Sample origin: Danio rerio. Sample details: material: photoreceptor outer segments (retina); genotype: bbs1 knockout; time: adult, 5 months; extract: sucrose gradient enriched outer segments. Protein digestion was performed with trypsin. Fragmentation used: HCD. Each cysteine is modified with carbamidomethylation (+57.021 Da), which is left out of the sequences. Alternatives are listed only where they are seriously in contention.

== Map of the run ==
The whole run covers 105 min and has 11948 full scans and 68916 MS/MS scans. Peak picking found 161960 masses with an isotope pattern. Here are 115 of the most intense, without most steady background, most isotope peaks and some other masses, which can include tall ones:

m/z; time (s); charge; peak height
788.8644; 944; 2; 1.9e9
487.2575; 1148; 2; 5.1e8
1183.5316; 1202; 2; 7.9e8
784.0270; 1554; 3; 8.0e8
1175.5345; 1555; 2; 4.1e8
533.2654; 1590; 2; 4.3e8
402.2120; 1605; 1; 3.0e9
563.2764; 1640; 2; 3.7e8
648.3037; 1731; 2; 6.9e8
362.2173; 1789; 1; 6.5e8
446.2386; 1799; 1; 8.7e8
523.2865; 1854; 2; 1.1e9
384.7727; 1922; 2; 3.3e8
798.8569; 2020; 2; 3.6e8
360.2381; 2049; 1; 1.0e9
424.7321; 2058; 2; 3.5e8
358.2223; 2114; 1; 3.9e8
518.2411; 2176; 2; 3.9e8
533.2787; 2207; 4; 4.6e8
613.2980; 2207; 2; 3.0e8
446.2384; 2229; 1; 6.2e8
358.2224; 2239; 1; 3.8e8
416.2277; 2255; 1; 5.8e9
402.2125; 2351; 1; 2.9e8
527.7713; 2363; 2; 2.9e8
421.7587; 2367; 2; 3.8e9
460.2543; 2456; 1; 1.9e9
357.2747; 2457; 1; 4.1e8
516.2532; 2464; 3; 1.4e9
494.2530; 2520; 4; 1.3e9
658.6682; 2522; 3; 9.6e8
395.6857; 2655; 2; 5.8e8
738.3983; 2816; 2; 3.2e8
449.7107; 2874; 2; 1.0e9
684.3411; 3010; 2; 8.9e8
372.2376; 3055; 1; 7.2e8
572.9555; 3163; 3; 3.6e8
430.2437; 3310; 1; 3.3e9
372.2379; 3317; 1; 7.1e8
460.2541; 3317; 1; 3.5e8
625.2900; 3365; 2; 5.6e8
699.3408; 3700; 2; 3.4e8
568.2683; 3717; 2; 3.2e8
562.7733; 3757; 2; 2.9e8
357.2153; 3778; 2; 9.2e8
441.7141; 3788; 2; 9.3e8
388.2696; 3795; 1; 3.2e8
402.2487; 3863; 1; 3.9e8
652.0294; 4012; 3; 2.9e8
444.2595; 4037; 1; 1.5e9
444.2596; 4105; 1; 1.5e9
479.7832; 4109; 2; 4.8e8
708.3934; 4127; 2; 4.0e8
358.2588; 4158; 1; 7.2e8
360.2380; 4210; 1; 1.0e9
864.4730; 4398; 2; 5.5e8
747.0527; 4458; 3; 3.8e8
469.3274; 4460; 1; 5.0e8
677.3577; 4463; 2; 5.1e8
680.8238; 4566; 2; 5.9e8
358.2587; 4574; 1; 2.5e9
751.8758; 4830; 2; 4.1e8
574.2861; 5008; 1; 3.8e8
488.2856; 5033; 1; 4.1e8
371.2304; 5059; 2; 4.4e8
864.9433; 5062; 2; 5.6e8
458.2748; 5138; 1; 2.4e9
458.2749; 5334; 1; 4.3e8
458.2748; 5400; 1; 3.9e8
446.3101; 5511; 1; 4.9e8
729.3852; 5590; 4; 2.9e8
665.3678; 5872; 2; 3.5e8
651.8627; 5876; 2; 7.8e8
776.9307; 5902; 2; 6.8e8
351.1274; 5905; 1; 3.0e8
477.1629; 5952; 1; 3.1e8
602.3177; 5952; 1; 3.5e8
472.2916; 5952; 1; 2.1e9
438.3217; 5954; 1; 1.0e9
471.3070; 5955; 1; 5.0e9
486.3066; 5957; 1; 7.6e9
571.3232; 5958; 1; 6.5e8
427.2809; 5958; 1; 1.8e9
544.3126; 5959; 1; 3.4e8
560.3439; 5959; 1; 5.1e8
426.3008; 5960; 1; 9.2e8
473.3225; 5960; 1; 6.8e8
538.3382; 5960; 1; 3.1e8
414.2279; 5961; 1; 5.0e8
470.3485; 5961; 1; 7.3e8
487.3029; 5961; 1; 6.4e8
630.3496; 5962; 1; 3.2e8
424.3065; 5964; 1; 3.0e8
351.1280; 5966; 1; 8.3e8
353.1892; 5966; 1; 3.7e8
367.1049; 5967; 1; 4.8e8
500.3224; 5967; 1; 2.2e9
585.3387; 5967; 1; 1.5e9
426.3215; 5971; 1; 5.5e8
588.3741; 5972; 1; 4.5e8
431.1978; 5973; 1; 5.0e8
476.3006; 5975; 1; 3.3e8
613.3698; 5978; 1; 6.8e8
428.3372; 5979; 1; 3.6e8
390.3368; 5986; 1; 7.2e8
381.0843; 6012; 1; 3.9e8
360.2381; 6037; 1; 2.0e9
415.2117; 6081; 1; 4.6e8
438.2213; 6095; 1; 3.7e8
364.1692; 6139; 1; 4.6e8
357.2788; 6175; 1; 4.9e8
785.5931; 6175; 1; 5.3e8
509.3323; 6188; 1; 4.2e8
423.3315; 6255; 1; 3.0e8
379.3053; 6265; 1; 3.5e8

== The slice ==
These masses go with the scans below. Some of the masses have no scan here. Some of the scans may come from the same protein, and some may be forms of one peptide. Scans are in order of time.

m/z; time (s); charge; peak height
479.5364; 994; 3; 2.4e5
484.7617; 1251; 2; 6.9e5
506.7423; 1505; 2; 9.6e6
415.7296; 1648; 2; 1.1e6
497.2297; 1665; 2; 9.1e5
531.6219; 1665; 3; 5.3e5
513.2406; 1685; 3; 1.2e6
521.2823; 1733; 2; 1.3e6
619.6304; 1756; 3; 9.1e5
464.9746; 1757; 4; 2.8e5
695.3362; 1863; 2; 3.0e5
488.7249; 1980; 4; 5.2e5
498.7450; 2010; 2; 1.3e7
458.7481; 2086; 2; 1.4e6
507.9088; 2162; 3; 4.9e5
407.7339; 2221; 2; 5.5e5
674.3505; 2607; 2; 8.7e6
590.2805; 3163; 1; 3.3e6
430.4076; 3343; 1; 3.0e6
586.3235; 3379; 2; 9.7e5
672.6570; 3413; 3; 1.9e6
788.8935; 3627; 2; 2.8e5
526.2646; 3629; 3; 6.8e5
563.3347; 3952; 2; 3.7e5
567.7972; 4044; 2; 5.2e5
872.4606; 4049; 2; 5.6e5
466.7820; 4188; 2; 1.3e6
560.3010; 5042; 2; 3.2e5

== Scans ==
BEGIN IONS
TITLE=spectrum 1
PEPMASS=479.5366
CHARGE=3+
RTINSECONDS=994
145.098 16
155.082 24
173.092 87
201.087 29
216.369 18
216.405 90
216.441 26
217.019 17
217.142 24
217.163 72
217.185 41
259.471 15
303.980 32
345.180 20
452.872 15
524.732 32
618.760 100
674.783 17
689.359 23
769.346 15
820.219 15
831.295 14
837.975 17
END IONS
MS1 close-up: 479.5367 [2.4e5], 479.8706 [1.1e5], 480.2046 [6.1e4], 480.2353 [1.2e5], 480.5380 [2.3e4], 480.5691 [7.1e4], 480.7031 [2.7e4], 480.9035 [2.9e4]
Possible sequences:
  AEGMDEDGEREAK, probability 75%
Source protein: Alpha-2-macroglobulin receptor-associated protein precursor (lrpap1, A0A8M1PJ59), if the peptide is right
Annotation: {"618.760": "y11++", "173.092": "a2", "524.732": "y9++", "201.087": "b2", "689.359": "y6", "345.180": "y6++"}

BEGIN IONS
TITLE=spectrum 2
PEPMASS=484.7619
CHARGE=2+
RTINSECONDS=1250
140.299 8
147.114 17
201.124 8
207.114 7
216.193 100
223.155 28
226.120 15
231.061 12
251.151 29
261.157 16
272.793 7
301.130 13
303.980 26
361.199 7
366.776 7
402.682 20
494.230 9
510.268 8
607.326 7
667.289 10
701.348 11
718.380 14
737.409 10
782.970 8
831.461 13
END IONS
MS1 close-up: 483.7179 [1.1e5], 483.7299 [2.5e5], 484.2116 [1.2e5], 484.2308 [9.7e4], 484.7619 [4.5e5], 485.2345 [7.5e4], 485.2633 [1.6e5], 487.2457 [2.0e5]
Possible sequences:
  HLQDLTNK, probability 98%
Source protein: Alpha-2-macroglobulin receptor-associated protein precursor (lrpap1, A0A8M1PJ59)
Annotation: {"251.151": "b2", "223.155": "a2", "147.114": "y1", "261.157": "y2", "718.380": "y6", "831.461": "y7", "701.348": "y6-NH3", "607.326": "b5", "361.199": "b3-H2O"}

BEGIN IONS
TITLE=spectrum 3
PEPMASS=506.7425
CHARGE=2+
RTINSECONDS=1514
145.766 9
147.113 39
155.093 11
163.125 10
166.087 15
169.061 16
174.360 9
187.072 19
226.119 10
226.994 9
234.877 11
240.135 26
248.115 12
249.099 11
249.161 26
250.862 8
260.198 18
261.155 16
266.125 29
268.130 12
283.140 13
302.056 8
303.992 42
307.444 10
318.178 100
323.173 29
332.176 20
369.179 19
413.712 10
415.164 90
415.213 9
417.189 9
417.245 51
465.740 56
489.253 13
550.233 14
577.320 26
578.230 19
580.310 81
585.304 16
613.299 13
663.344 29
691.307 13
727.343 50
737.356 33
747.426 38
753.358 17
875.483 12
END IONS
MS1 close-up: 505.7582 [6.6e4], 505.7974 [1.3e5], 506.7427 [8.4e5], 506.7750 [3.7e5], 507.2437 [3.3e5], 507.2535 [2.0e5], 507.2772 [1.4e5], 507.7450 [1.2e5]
Possible sequences:
  EGVM[Oxidation]YVGNK, probability 99%
Source protein: Synuclein, gamma b (Breast cancer-specific protein 1) isoform X1 (sncgb, A0A8M9PWC8)
Annotation: {"318.178": "y3", "415.164": "b4-H2O", "580.310": "y5", "417.245": "y4", "727.343": "y6", "147.113": "y1", "663.344": "y6-CH4SO", "187.072": "b2", "369.179": "b4-CH4SO", "578.230": "b5-H2O", "261.155": "y2", "169.061": "b2-H2O", "268.130": "b3-H2O", "413.712": "y7++"}

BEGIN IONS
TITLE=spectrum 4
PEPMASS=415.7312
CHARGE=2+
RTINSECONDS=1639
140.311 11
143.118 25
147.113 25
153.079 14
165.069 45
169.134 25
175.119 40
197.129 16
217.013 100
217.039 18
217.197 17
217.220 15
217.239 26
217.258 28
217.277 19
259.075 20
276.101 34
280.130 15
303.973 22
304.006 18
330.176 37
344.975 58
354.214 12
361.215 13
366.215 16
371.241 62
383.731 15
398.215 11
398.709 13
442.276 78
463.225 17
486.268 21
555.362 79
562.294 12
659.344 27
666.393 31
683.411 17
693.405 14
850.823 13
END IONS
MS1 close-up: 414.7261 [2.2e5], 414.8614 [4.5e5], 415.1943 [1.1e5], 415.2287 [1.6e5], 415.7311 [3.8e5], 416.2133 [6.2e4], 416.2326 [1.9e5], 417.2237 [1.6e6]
Possible sequences:
  M[Oxidation]QLAPVR, probability 99%
Source protein: Alpha-2-macroglobulin receptor-associated protein precursor (lrpap1, A0A8M1PJ59)
Annotation: {"555.362": "y5", "442.276": "y4", "371.241": "y3", "175.119": "y1", "276.101": "b2", "666.393": "y6-NH3", "259.075": "b2-NH3", "383.731": "p-CH4SO++", "354.214": "y3-NH3"}

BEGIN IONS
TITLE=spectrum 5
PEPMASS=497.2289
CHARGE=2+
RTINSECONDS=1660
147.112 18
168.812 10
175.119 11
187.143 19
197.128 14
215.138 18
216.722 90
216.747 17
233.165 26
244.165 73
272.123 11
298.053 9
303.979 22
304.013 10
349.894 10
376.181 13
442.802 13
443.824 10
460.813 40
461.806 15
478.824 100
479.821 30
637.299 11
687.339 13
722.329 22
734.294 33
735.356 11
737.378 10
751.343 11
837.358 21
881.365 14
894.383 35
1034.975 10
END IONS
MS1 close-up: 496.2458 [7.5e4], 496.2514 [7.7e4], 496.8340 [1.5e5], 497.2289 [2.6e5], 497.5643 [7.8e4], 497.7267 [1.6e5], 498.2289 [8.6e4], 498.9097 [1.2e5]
Possible sequences:
  VGDTFDDPK, probability 99%
Source protein: Alpha-2-macroglobulin receptor-associated protein precursor (lrpap1, A0A8M1PJ59)
Annotation: {"244.165": "y2", "894.383": "y8", "722.329": "y6", "837.358": "y7", "147.112": "y1", "272.123": "b3"}

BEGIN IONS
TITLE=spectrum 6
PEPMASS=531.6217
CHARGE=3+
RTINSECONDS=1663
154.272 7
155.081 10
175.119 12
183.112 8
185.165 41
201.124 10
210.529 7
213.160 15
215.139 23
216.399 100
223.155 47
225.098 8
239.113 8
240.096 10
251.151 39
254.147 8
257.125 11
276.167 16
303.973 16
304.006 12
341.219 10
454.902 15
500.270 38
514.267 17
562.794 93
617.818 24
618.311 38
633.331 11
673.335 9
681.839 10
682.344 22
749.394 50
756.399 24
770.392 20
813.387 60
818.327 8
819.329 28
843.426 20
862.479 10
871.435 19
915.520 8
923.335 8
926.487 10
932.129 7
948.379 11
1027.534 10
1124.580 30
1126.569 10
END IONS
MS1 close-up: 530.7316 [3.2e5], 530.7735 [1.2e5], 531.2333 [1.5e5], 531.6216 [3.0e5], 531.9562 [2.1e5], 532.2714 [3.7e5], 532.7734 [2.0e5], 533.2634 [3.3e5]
Possible sequences:
  VLQQPGVTHNSVGTR, probability 99%
Source protein: Pyrroline-5-carboxylate reductase (pycr1b, F1RDD0)
Annotation: {"562.794": "y11++", "185.165": "a2", "618.311": "y12-NH3++", "1124.580": "y11", "617.818": "y12-H2O++", "682.344": "y13-NH3++", "770.392": "y7", "871.435": "y8", "514.267": "y10++", "276.167": "y2", "213.160": "b2", "175.119": "y1", "633.331": "y6", "681.839": "y13-H2O++", "341.219": "b3", "1027.534": "y10"}

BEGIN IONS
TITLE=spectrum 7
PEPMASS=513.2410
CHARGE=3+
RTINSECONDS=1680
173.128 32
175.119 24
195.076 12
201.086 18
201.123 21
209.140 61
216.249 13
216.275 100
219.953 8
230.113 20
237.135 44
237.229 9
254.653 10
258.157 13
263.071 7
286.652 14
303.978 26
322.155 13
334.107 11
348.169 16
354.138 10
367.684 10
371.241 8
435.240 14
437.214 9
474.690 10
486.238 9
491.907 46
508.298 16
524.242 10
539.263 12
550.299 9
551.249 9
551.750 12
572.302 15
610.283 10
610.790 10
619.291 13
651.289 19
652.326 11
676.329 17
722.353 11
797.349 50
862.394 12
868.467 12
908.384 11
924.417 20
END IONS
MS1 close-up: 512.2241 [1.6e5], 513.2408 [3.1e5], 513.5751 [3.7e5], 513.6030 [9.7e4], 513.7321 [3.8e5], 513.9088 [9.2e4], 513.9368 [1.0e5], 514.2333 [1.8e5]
Possible sequences:
  HVEALGDEDHIM[Oxidation]R, probability 99%
Source protein: Alpha-2-macroglobulin receptor-associated protein precursor (lrpap1, A0A8M1PJ59)
Annotation: {"209.140": "a2", "491.907": "p-CH4SO+++", "237.135": "b2", "175.119": "y1", "924.417": "y8-CH4SO", "651.289": "y11++", "508.298": "y4-CH4SO", "348.169": "b3-H2O", "572.302": "y4", "286.652": "y4++", "435.240": "y3", "258.157": "y2-CH4SO", "619.291": "y11-CH4SO++", "322.155": "y2", "551.750": "y9++ 13C", "722.353": "b7", "254.653": "y4-CH4SO++", "550.299": "b5", "437.214": "b4", "551.249": "y9++", "371.241": "y3-CH4SO"}

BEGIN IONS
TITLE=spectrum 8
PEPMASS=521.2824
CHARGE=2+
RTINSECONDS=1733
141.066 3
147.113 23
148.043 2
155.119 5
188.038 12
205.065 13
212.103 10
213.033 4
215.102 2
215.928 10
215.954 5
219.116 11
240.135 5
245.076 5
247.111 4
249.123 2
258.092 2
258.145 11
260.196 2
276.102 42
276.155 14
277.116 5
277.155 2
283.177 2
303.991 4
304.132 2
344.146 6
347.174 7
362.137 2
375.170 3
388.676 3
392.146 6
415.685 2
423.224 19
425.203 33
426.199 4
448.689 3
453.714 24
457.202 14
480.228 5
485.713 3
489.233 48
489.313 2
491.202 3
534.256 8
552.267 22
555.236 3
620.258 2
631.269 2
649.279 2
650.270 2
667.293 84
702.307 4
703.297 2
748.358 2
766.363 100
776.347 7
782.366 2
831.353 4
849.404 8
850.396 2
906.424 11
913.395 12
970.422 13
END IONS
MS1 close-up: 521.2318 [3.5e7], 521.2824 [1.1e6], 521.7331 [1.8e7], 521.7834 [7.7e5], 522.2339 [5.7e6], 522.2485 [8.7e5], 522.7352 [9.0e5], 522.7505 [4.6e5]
Possible sequences:
  LSELHSDLK, probability 40%
Source protein: Alpha-2-macroglobulin receptor-associated protein precursor (lrpap1, A0A8M1PJ59), if the peptide is right
Annotation: {"147.113": "y1", "260.196": "y2", "782.366": "b7"}
Another precursor seems to contribute: AGM[Oxidation]VDEFEK (2+, m/z 521.23): b3 276.102, y2 276.155, b4 375.170, y3 423.224, y4 552.267, y5 667.293, y6 766.363, y7 913.395, y8 970.422

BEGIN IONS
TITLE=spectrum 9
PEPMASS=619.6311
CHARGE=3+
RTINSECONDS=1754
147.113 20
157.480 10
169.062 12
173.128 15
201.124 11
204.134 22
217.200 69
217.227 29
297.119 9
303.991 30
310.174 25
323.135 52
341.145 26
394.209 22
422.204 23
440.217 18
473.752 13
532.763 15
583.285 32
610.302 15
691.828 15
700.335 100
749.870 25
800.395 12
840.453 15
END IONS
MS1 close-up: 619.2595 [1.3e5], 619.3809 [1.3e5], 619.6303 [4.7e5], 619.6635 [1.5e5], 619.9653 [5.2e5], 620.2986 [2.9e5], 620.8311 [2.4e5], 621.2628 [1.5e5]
Possible sequences:
  EGATVYATGTHAHLEDGK, probability 90%
Source protein: Pyrroline-5-carboxylate reductase (pycr1b, F1RDD0)
Annotation: {"700.335": "y13++", "583.285": "y11++", "341.145": "b4-H2O", "749.870": "y14++", "204.134": "y2", "147.113": "y1", "440.217": "b5-H2O", "532.763": "y10++", "691.828": "y13-NH3++", "173.128": "internal TV-CO", "800.395": "y15++", "169.062": "b2-H2O", "201.124": "internal TV"}

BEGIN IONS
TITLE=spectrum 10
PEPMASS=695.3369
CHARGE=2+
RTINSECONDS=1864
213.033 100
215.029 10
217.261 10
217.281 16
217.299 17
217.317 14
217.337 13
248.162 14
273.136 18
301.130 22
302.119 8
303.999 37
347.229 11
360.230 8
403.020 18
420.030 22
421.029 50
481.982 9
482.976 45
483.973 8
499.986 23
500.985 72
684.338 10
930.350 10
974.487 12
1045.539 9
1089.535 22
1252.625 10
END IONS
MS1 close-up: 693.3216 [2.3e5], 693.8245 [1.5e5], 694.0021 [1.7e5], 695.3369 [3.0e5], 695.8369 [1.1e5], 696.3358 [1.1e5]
Possible sequences:
  HYHHIDPATGNK, probability 35%
Source protein: Tumor necrosis factor receptor superfamily member 21 precursor (tnfrsf21, A0A8M1N906), if the peptide is right
Annotation: {"301.130": "b2", "1089.535": "y10", "273.136": "a2", "1252.625": "y11", "684.338": "y7-H2O"}

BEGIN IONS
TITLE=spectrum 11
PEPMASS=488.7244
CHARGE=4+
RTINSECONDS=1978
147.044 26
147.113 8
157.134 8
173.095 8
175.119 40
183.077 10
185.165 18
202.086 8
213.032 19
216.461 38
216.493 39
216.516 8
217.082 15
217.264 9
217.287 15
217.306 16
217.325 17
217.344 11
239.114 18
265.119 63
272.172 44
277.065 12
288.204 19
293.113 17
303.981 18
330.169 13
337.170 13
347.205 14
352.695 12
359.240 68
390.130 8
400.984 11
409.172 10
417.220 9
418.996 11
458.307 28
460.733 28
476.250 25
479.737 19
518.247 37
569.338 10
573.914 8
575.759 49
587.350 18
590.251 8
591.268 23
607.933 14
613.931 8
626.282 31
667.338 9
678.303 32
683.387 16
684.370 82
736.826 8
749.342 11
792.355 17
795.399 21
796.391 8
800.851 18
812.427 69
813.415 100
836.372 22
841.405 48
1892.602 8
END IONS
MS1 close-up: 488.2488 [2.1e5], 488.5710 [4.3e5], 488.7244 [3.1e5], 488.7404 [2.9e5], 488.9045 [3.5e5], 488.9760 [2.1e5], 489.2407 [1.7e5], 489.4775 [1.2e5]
Possible sequences:
  ITHEGYTDDSEFREPR, probability 99%
Source protein: Alpha-2-macroglobulin receptor-associated protein precursor (lrpap1, A0A8M1PJ59)
Annotation: {"575.759": "y9++", "272.172": "y2", "175.119": "y1", "518.247": "y8++", "626.282": "y10++", "460.733": "y7++", "800.851": "y13++", "352.695": "y5++", "417.220": "y6++"}

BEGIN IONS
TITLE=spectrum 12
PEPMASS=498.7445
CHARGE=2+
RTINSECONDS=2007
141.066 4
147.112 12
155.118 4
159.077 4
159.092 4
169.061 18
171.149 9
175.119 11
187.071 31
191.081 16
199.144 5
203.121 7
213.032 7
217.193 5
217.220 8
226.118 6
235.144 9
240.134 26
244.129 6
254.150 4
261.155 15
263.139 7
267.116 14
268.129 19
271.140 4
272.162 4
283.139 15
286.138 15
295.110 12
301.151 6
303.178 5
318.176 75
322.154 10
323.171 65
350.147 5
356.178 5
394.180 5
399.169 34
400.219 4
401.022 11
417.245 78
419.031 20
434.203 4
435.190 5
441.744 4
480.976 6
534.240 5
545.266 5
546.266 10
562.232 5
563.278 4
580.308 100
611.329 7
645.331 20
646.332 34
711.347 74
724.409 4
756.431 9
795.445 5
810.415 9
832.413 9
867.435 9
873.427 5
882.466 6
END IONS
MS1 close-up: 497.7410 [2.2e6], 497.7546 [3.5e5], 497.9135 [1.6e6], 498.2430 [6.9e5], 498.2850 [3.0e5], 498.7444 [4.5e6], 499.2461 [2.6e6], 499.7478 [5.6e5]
Relative to scan 3, the neutral mass is about 16.00 Da lighter. Shared peaks include that scan's b2, y1, y2, y3, y4 and y5. Moved by the same mass: scan 3's y6 to 711.347.
Possible sequences:
  EGVMYVGNK, probability 99%
Source protein: Synuclein, gamma b (Breast cancer-specific protein 1) isoform X1 (sncgb, A0A8M9PWC8)
Annotation: {"580.308": "y5", "417.245": "y4", "318.176": "y3", "711.347": "y6", "399.169": "b4-H2O", "187.071": "b2", "268.129": "b3-H2O", "169.061": "b2-H2O", "286.138": "b3", "261.155": "y2", "267.116": "internal MY-CO", "147.112": "y1", "295.110": "internal MY", "867.435": "y8", "235.144": "internal YV-CO", "810.415": "y7", "263.139": "internal YV", "301.151": "y3-NH3", "244.129": "y2-NH3", "356.178": "y6++", "562.232": "b5-H2O", "394.180": "internal VMY", "400.219": "y4-NH3", "434.203": "internal YVGN", "159.077": "a2", "563.278": "y5-NH3", "271.140": "internal VGN"}

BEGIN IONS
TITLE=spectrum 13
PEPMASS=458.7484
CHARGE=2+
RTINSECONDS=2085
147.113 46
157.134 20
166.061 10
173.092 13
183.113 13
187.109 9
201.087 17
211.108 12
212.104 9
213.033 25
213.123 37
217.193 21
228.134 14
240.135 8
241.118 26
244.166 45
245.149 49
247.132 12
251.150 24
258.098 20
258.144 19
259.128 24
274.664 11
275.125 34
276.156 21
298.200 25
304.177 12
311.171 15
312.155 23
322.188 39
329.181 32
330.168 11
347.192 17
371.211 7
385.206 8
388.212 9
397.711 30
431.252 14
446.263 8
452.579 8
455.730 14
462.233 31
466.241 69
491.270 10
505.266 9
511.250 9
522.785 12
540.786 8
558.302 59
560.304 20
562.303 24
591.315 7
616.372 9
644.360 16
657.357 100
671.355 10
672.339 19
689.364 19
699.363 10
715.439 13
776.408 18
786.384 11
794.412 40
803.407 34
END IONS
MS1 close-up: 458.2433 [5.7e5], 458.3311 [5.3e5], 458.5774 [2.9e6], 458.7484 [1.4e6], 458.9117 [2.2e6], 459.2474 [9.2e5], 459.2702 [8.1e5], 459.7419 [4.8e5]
Possible sequences:
  LNQVWEK, probability 98%
Source protein: Alpha-2-macroglobulin receptor-associated protein precursor (lrpap1, A0A8M1PJ59)
Annotation: {"147.113": "y1", "803.407": "y6", "462.233": "y3", "259.128": "y2-NH3", "276.156": "y2", "672.339": "y5-NH3", "689.364": "y5", "258.144": "y2-H2O", "228.134": "b2", "211.108": "b2-NH3", "786.384": "y6-NH3", "671.355": "y5-H2O"}

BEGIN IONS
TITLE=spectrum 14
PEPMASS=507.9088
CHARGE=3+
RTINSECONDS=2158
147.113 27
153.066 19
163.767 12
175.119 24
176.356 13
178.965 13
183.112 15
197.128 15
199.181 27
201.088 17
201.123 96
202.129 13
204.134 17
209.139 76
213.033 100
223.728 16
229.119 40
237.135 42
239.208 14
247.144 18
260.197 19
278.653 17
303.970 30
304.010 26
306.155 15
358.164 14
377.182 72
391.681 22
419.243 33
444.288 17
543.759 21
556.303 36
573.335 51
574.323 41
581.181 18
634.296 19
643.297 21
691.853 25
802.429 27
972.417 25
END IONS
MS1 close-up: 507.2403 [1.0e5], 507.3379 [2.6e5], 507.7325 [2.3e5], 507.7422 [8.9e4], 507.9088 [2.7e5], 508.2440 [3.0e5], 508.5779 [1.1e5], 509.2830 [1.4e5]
Compared with scan 7, the neutral mass is about 16.00 Da lighter. The peaks in common include that scan's b2 and y1. Moved by the same mass, divided by the ion's charge: scan 7's y2 to 306.155, y3 to 419.243, y4 to 556.303, y4++ to 278.653, y11++ to 643.297.
Possible sequences:
  HVEALGDEDHIMR, probability 99%
Source protein: Alpha-2-macroglobulin receptor-associated protein precursor (lrpap1, A0A8M1PJ59)
Annotation: {"209.139": "a2", "237.135": "b2", "556.303": "y4", "419.243": "y3", "972.417": "y8", "175.119": "y1", "391.681": "y6-H2O++", "643.297": "y11++", "634.296": "y11-H2O++", "278.653": "y4++", "306.155": "y2"}

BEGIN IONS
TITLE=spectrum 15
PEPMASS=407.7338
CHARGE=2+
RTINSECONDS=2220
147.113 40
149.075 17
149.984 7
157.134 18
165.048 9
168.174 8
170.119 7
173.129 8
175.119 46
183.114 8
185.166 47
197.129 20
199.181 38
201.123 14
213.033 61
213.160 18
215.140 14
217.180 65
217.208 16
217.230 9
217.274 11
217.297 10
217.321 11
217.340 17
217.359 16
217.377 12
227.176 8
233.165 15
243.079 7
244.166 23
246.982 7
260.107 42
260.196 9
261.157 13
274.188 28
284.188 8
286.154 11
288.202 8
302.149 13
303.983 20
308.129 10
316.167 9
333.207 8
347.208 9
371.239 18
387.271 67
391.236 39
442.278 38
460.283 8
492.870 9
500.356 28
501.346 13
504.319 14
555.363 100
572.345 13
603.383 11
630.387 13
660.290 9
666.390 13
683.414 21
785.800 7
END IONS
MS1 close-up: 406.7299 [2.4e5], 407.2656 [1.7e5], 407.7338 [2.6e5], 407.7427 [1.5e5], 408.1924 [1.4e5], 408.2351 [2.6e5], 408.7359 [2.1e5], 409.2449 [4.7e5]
Relative to scan 4, the neutral mass is about 15.99 Da lighter. Shared peaks include that scan's y1, y3, y4 and y5. Moved by the same mass: that scan's b2 to 260.107.
Possible sequences:
  MQLAPVR, probability 99%
Source protein: Alpha-2-macroglobulin receptor-associated protein precursor (lrpap1, A0A8M1PJ59)
Annotation: {"555.363": "y5", "175.119": "y1", "260.107": "b2", "442.278": "y4", "274.188": "y2", "683.414": "y6", "371.239": "y3", "666.390": "y6-NH3", "243.079": "b2-NH3"}

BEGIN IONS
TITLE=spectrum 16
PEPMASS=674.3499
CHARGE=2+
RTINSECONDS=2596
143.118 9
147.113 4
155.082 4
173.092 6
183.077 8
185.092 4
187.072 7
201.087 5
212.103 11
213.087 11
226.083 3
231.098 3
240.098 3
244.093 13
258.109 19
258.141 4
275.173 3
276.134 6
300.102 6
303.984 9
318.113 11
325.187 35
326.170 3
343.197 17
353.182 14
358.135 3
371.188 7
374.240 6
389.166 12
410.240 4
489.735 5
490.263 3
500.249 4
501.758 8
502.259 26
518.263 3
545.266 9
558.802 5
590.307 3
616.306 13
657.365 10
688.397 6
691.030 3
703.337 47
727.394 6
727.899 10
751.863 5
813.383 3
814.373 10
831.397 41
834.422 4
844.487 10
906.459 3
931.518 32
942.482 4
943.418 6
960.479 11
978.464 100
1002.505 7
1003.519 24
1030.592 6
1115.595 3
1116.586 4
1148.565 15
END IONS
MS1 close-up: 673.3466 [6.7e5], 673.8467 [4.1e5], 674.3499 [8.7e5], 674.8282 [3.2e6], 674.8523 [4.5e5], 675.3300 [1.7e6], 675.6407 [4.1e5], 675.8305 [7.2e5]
Possible sequences:
  EGMVSGVNTVVQK, probability 90%
Source protein: Synuclein, gamma b (Breast cancer-specific protein 1) isoform X1 (sncgb, A0A8M9PWC8)
Annotation: {"931.518": "y9", "318.113": "b3", "844.487": "y8", "187.072": "b2", "688.397": "y6", "1030.592": "y10", "300.102": "b3-H2O", "374.240": "y3", "147.113": "y1", "275.173": "y2"}

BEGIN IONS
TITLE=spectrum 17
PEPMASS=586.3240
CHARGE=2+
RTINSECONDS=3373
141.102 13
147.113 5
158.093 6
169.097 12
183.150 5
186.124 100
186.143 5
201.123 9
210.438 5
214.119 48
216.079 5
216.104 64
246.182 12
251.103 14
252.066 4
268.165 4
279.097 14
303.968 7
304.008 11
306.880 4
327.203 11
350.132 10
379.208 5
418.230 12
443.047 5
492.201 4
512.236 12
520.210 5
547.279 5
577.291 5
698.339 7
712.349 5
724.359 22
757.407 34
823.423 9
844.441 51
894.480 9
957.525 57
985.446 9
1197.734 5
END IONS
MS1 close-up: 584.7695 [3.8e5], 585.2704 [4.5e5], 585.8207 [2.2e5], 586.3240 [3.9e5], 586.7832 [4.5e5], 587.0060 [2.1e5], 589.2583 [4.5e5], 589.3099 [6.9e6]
Possible sequences:
  NVISPLEGDVK picked at isotope +1, probability 99%
Source protein: Alpha-2-macroglobulin receptor-associated protein precursor (lrpap1, A0A8M1PJ59)
Annotation: {"186.124": "a2", "957.525": "y9", "844.441": "y8", "214.119": "b2", "757.407": "y7", "418.230": "y4", "246.182": "y2", "512.236": "internal PLEGD", "327.203": "b3", "201.123": "internal IS", "147.113": "y1", "547.279": "y5", "379.208": "y7++"}

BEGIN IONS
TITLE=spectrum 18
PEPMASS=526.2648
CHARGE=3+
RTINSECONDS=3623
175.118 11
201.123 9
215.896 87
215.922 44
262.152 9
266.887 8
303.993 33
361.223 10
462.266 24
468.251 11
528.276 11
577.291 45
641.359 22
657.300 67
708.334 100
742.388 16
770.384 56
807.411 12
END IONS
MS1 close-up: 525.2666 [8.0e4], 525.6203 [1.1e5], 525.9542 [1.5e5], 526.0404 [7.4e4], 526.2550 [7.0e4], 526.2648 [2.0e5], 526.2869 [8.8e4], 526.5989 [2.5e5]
Possible sequences:
  IHEYNIVMDTVSR, probability 99%
Source protein: Alpha-2-macroglobulin receptor-associated protein precursor (lrpap1, A0A8M1PJ59)
Annotation: {"708.334": "y6", "657.300": "b5", "770.384": "b6", "577.291": "y5", "462.266": "y4", "742.388": "a6", "807.411": "y7", "175.118": "y1", "361.223": "y3", "262.152": "y2", "201.123": "internal TV"}

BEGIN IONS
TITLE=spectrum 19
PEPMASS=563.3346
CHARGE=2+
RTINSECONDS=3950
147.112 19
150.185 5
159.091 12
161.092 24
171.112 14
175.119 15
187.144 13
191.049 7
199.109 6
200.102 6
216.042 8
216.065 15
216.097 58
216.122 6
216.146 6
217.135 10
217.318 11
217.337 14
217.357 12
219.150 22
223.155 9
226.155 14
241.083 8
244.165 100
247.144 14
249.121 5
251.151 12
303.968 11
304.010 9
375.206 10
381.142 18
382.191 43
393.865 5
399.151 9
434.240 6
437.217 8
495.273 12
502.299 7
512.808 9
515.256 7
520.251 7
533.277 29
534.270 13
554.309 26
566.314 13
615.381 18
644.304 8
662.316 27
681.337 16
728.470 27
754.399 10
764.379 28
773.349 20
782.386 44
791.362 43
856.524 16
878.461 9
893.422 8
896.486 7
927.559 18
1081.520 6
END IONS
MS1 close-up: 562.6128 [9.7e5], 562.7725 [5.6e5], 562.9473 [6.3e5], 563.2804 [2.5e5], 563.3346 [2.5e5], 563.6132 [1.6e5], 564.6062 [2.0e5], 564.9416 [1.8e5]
Possible sequences:
  TPAQLLIVDR, probability 90%
Source protein: Syntaxin-binding protein 3 (stxbp3, Q6PD84)
Annotation: {"728.470": "y6", "615.381": "y5", "927.559": "y8", "856.524": "y7", "175.119": "y1", "171.112": "a2", "512.808": "y9++", "502.299": "y4", "199.109": "b2"}
Another precursor seems to contribute: LMHLADTIEEGTMPK (3+, m/z 562.61): y1 147.112, y2 244.165, y3 375.206, b3 382.191, b4 495.273, y5 533.277, b5 566.314, y6 662.316, b6 681.337, b7 782.386, y7 791.362

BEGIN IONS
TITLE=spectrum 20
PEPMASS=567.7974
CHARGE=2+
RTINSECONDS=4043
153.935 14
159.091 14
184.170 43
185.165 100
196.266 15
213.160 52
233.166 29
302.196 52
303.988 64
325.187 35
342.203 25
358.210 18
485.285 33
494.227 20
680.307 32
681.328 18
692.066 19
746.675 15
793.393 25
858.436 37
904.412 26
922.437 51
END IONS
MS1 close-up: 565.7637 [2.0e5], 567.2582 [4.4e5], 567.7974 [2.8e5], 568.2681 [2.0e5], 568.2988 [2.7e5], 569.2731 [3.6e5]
Possible sequences:
  VIELWEM[Oxidation]AK, probability 99%
Source protein: Alpha-2-macroglobulin receptor-associated protein precursor (lrpap1, A0A8M1PJ59)
Annotation: {"185.165": "a2", "213.160": "b2", "922.437": "y7", "858.436": "y7-CH4SO", "680.307": "y5", "342.203": "b3", "793.393": "y6", "494.227": "y4", "159.091": "immonium W"}

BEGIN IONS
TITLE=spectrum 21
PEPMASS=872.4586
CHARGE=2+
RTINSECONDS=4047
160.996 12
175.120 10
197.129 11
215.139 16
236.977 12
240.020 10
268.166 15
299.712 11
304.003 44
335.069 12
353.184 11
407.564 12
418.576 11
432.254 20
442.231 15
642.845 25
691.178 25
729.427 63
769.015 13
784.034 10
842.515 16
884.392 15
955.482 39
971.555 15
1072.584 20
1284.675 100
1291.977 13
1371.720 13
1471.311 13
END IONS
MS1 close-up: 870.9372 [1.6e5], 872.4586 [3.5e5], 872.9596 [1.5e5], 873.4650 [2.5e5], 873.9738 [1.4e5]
Possible sequences:
  ITASSPDTELPTVSGLR, probability 99%
Source protein: Pyrroline-5-carboxylate reductase (pycr1b, F1RDD0)
Annotation: {"1284.675": "y12", "729.427": "y7", "642.845": "y12++", "432.254": "y4", "1072.584": "y10", "215.139": "b2", "842.515": "y8", "884.392": "b9-H2O", "442.231": "b5-H2O", "971.555": "y9", "268.166": "b3-H2O", "1371.720": "y13", "197.129": "b2-H2O", "175.120": "y1"}

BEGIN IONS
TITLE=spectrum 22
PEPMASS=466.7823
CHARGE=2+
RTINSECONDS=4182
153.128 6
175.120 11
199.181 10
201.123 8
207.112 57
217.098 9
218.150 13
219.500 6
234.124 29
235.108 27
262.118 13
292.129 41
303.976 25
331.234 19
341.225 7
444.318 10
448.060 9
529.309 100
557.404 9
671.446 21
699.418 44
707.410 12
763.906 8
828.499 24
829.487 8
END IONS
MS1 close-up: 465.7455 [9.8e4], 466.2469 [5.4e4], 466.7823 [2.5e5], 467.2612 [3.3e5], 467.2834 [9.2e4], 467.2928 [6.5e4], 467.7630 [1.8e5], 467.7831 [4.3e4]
Possible sequences:
  NFNIILAK, probability 99%
Source protein: Alpha-2-macroglobulin receptor-associated protein precursor (lrpap1, A0A8M1PJ59)
Annotation: {"234.124": "a2", "671.446": "y6", "331.234": "y3", "218.150": "y2", "262.118": "b2", "444.318": "y4", "557.404": "y5", "201.123": "y2-NH3"}

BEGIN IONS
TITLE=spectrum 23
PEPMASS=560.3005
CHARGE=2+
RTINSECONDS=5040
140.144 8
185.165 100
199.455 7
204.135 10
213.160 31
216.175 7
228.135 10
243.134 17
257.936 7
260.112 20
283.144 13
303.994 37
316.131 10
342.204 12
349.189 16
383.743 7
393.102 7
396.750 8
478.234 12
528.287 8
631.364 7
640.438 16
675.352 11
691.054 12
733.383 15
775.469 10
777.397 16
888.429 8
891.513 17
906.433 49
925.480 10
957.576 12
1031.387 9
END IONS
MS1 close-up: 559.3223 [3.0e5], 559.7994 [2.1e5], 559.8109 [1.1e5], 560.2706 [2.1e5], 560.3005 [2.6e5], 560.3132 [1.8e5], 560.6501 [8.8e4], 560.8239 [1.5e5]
Possible sequences:
  VIELWEMAK picked at isotope +1, probability 98%
Source protein: Alpha-2-macroglobulin receptor-associated protein precursor (lrpap1, A0A8M1PJ59)
Annotation: {"185.165": "a2", "906.433": "y7", "213.160": "b2", "243.134": "internal IE", "349.189": "y3", "777.397": "y6", "342.204": "b3", "478.234": "y4", "316.131": "internal WE", "888.429": "y7-H2O"}

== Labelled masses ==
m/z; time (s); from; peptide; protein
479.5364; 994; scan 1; AEGMDEDGEREAK (uncertain); lrpap1, if the peptide is right
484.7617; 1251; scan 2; HLQDLTNK; lrpap1
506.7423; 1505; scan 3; EGVM[Oxidation]YVGNK; sncgb
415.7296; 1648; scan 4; M[Oxidation]QLAPVR; lrpap1
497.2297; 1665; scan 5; VGDTFDDPK; lrpap1
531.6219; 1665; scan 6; VLQQPGVTHNSVGTR; pycr1b
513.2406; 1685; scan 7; HVEALGDEDHIM[Oxidation]R; lrpap1
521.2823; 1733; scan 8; LSELHSDLK (only a guess); lrpap1, if the peptide is right
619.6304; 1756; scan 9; EGATVYATGTHAHLEDGK; pycr1b
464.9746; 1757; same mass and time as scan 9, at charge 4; EGATVYATGTHAHLEDGK; pycr1b
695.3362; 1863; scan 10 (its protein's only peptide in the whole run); HYHHIDPATGNK (only a guess); tnfrsf21, if the peptide is right (rests on one peptide)
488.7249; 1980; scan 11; ITHEGYTDDSEFREPR; lrpap1
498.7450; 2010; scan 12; EGVMYVGNK; sncgb
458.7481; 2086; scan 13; LNQVWEK; lrpap1
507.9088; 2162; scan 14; HVEALGDEDHIMR; lrpap1
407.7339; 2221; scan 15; MQLAPVR; lrpap1
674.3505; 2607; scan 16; EGMVSGVNTVVQK; sncgb
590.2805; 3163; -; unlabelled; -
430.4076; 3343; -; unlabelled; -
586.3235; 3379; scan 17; NVISPLEGDVK picked at isotope +1; lrpap1
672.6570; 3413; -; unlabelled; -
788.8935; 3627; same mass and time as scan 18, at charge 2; IHEYNIVMDTVSR; lrpap1
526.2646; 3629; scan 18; IHEYNIVMDTVSR; lrpap1
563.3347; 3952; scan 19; TPAQLLIVDR; stxbp3
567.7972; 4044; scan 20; VIELWEM[Oxidation]AK; lrpap1
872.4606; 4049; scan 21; ITASSPDTELPTVSGLR; pycr1b
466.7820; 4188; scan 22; NFNIILAK; lrpap1
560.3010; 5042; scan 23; VIELWEMAK picked at isotope +1; lrpap1

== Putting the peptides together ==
- Scans 2, 4, 5, 7, 11, 13, 14, 15, 17, 18, 20, 22 and 23: 10 peptides of Alpha-2-macroglobulin receptor-associated protein precursor (lrpap1, A0A8M1PJ59). These scans cover residues 43-49, 53-59, 98-105, 129-137, 170-182, 189-199, 227-251, 293-305 and 327-334 of its 345 residues. Scans 1 and 8 may belong here too.
- Scans 3, 12 and 16: 2 peptides of Synuclein, gamma b (Breast cancer-specific protein 1) isoform X1 (sncgb, A0A8M9PWC8). These scans cover residues 35-43 and 46-58 of its 120 residues.
- Scans 6, 9 and 21: 3 peptides of Pyrroline-5-carboxylate reductase (pycr1b, F1RDD0). These scans cover residues 30-46, 130-147 and 290-304 of its 317 residues.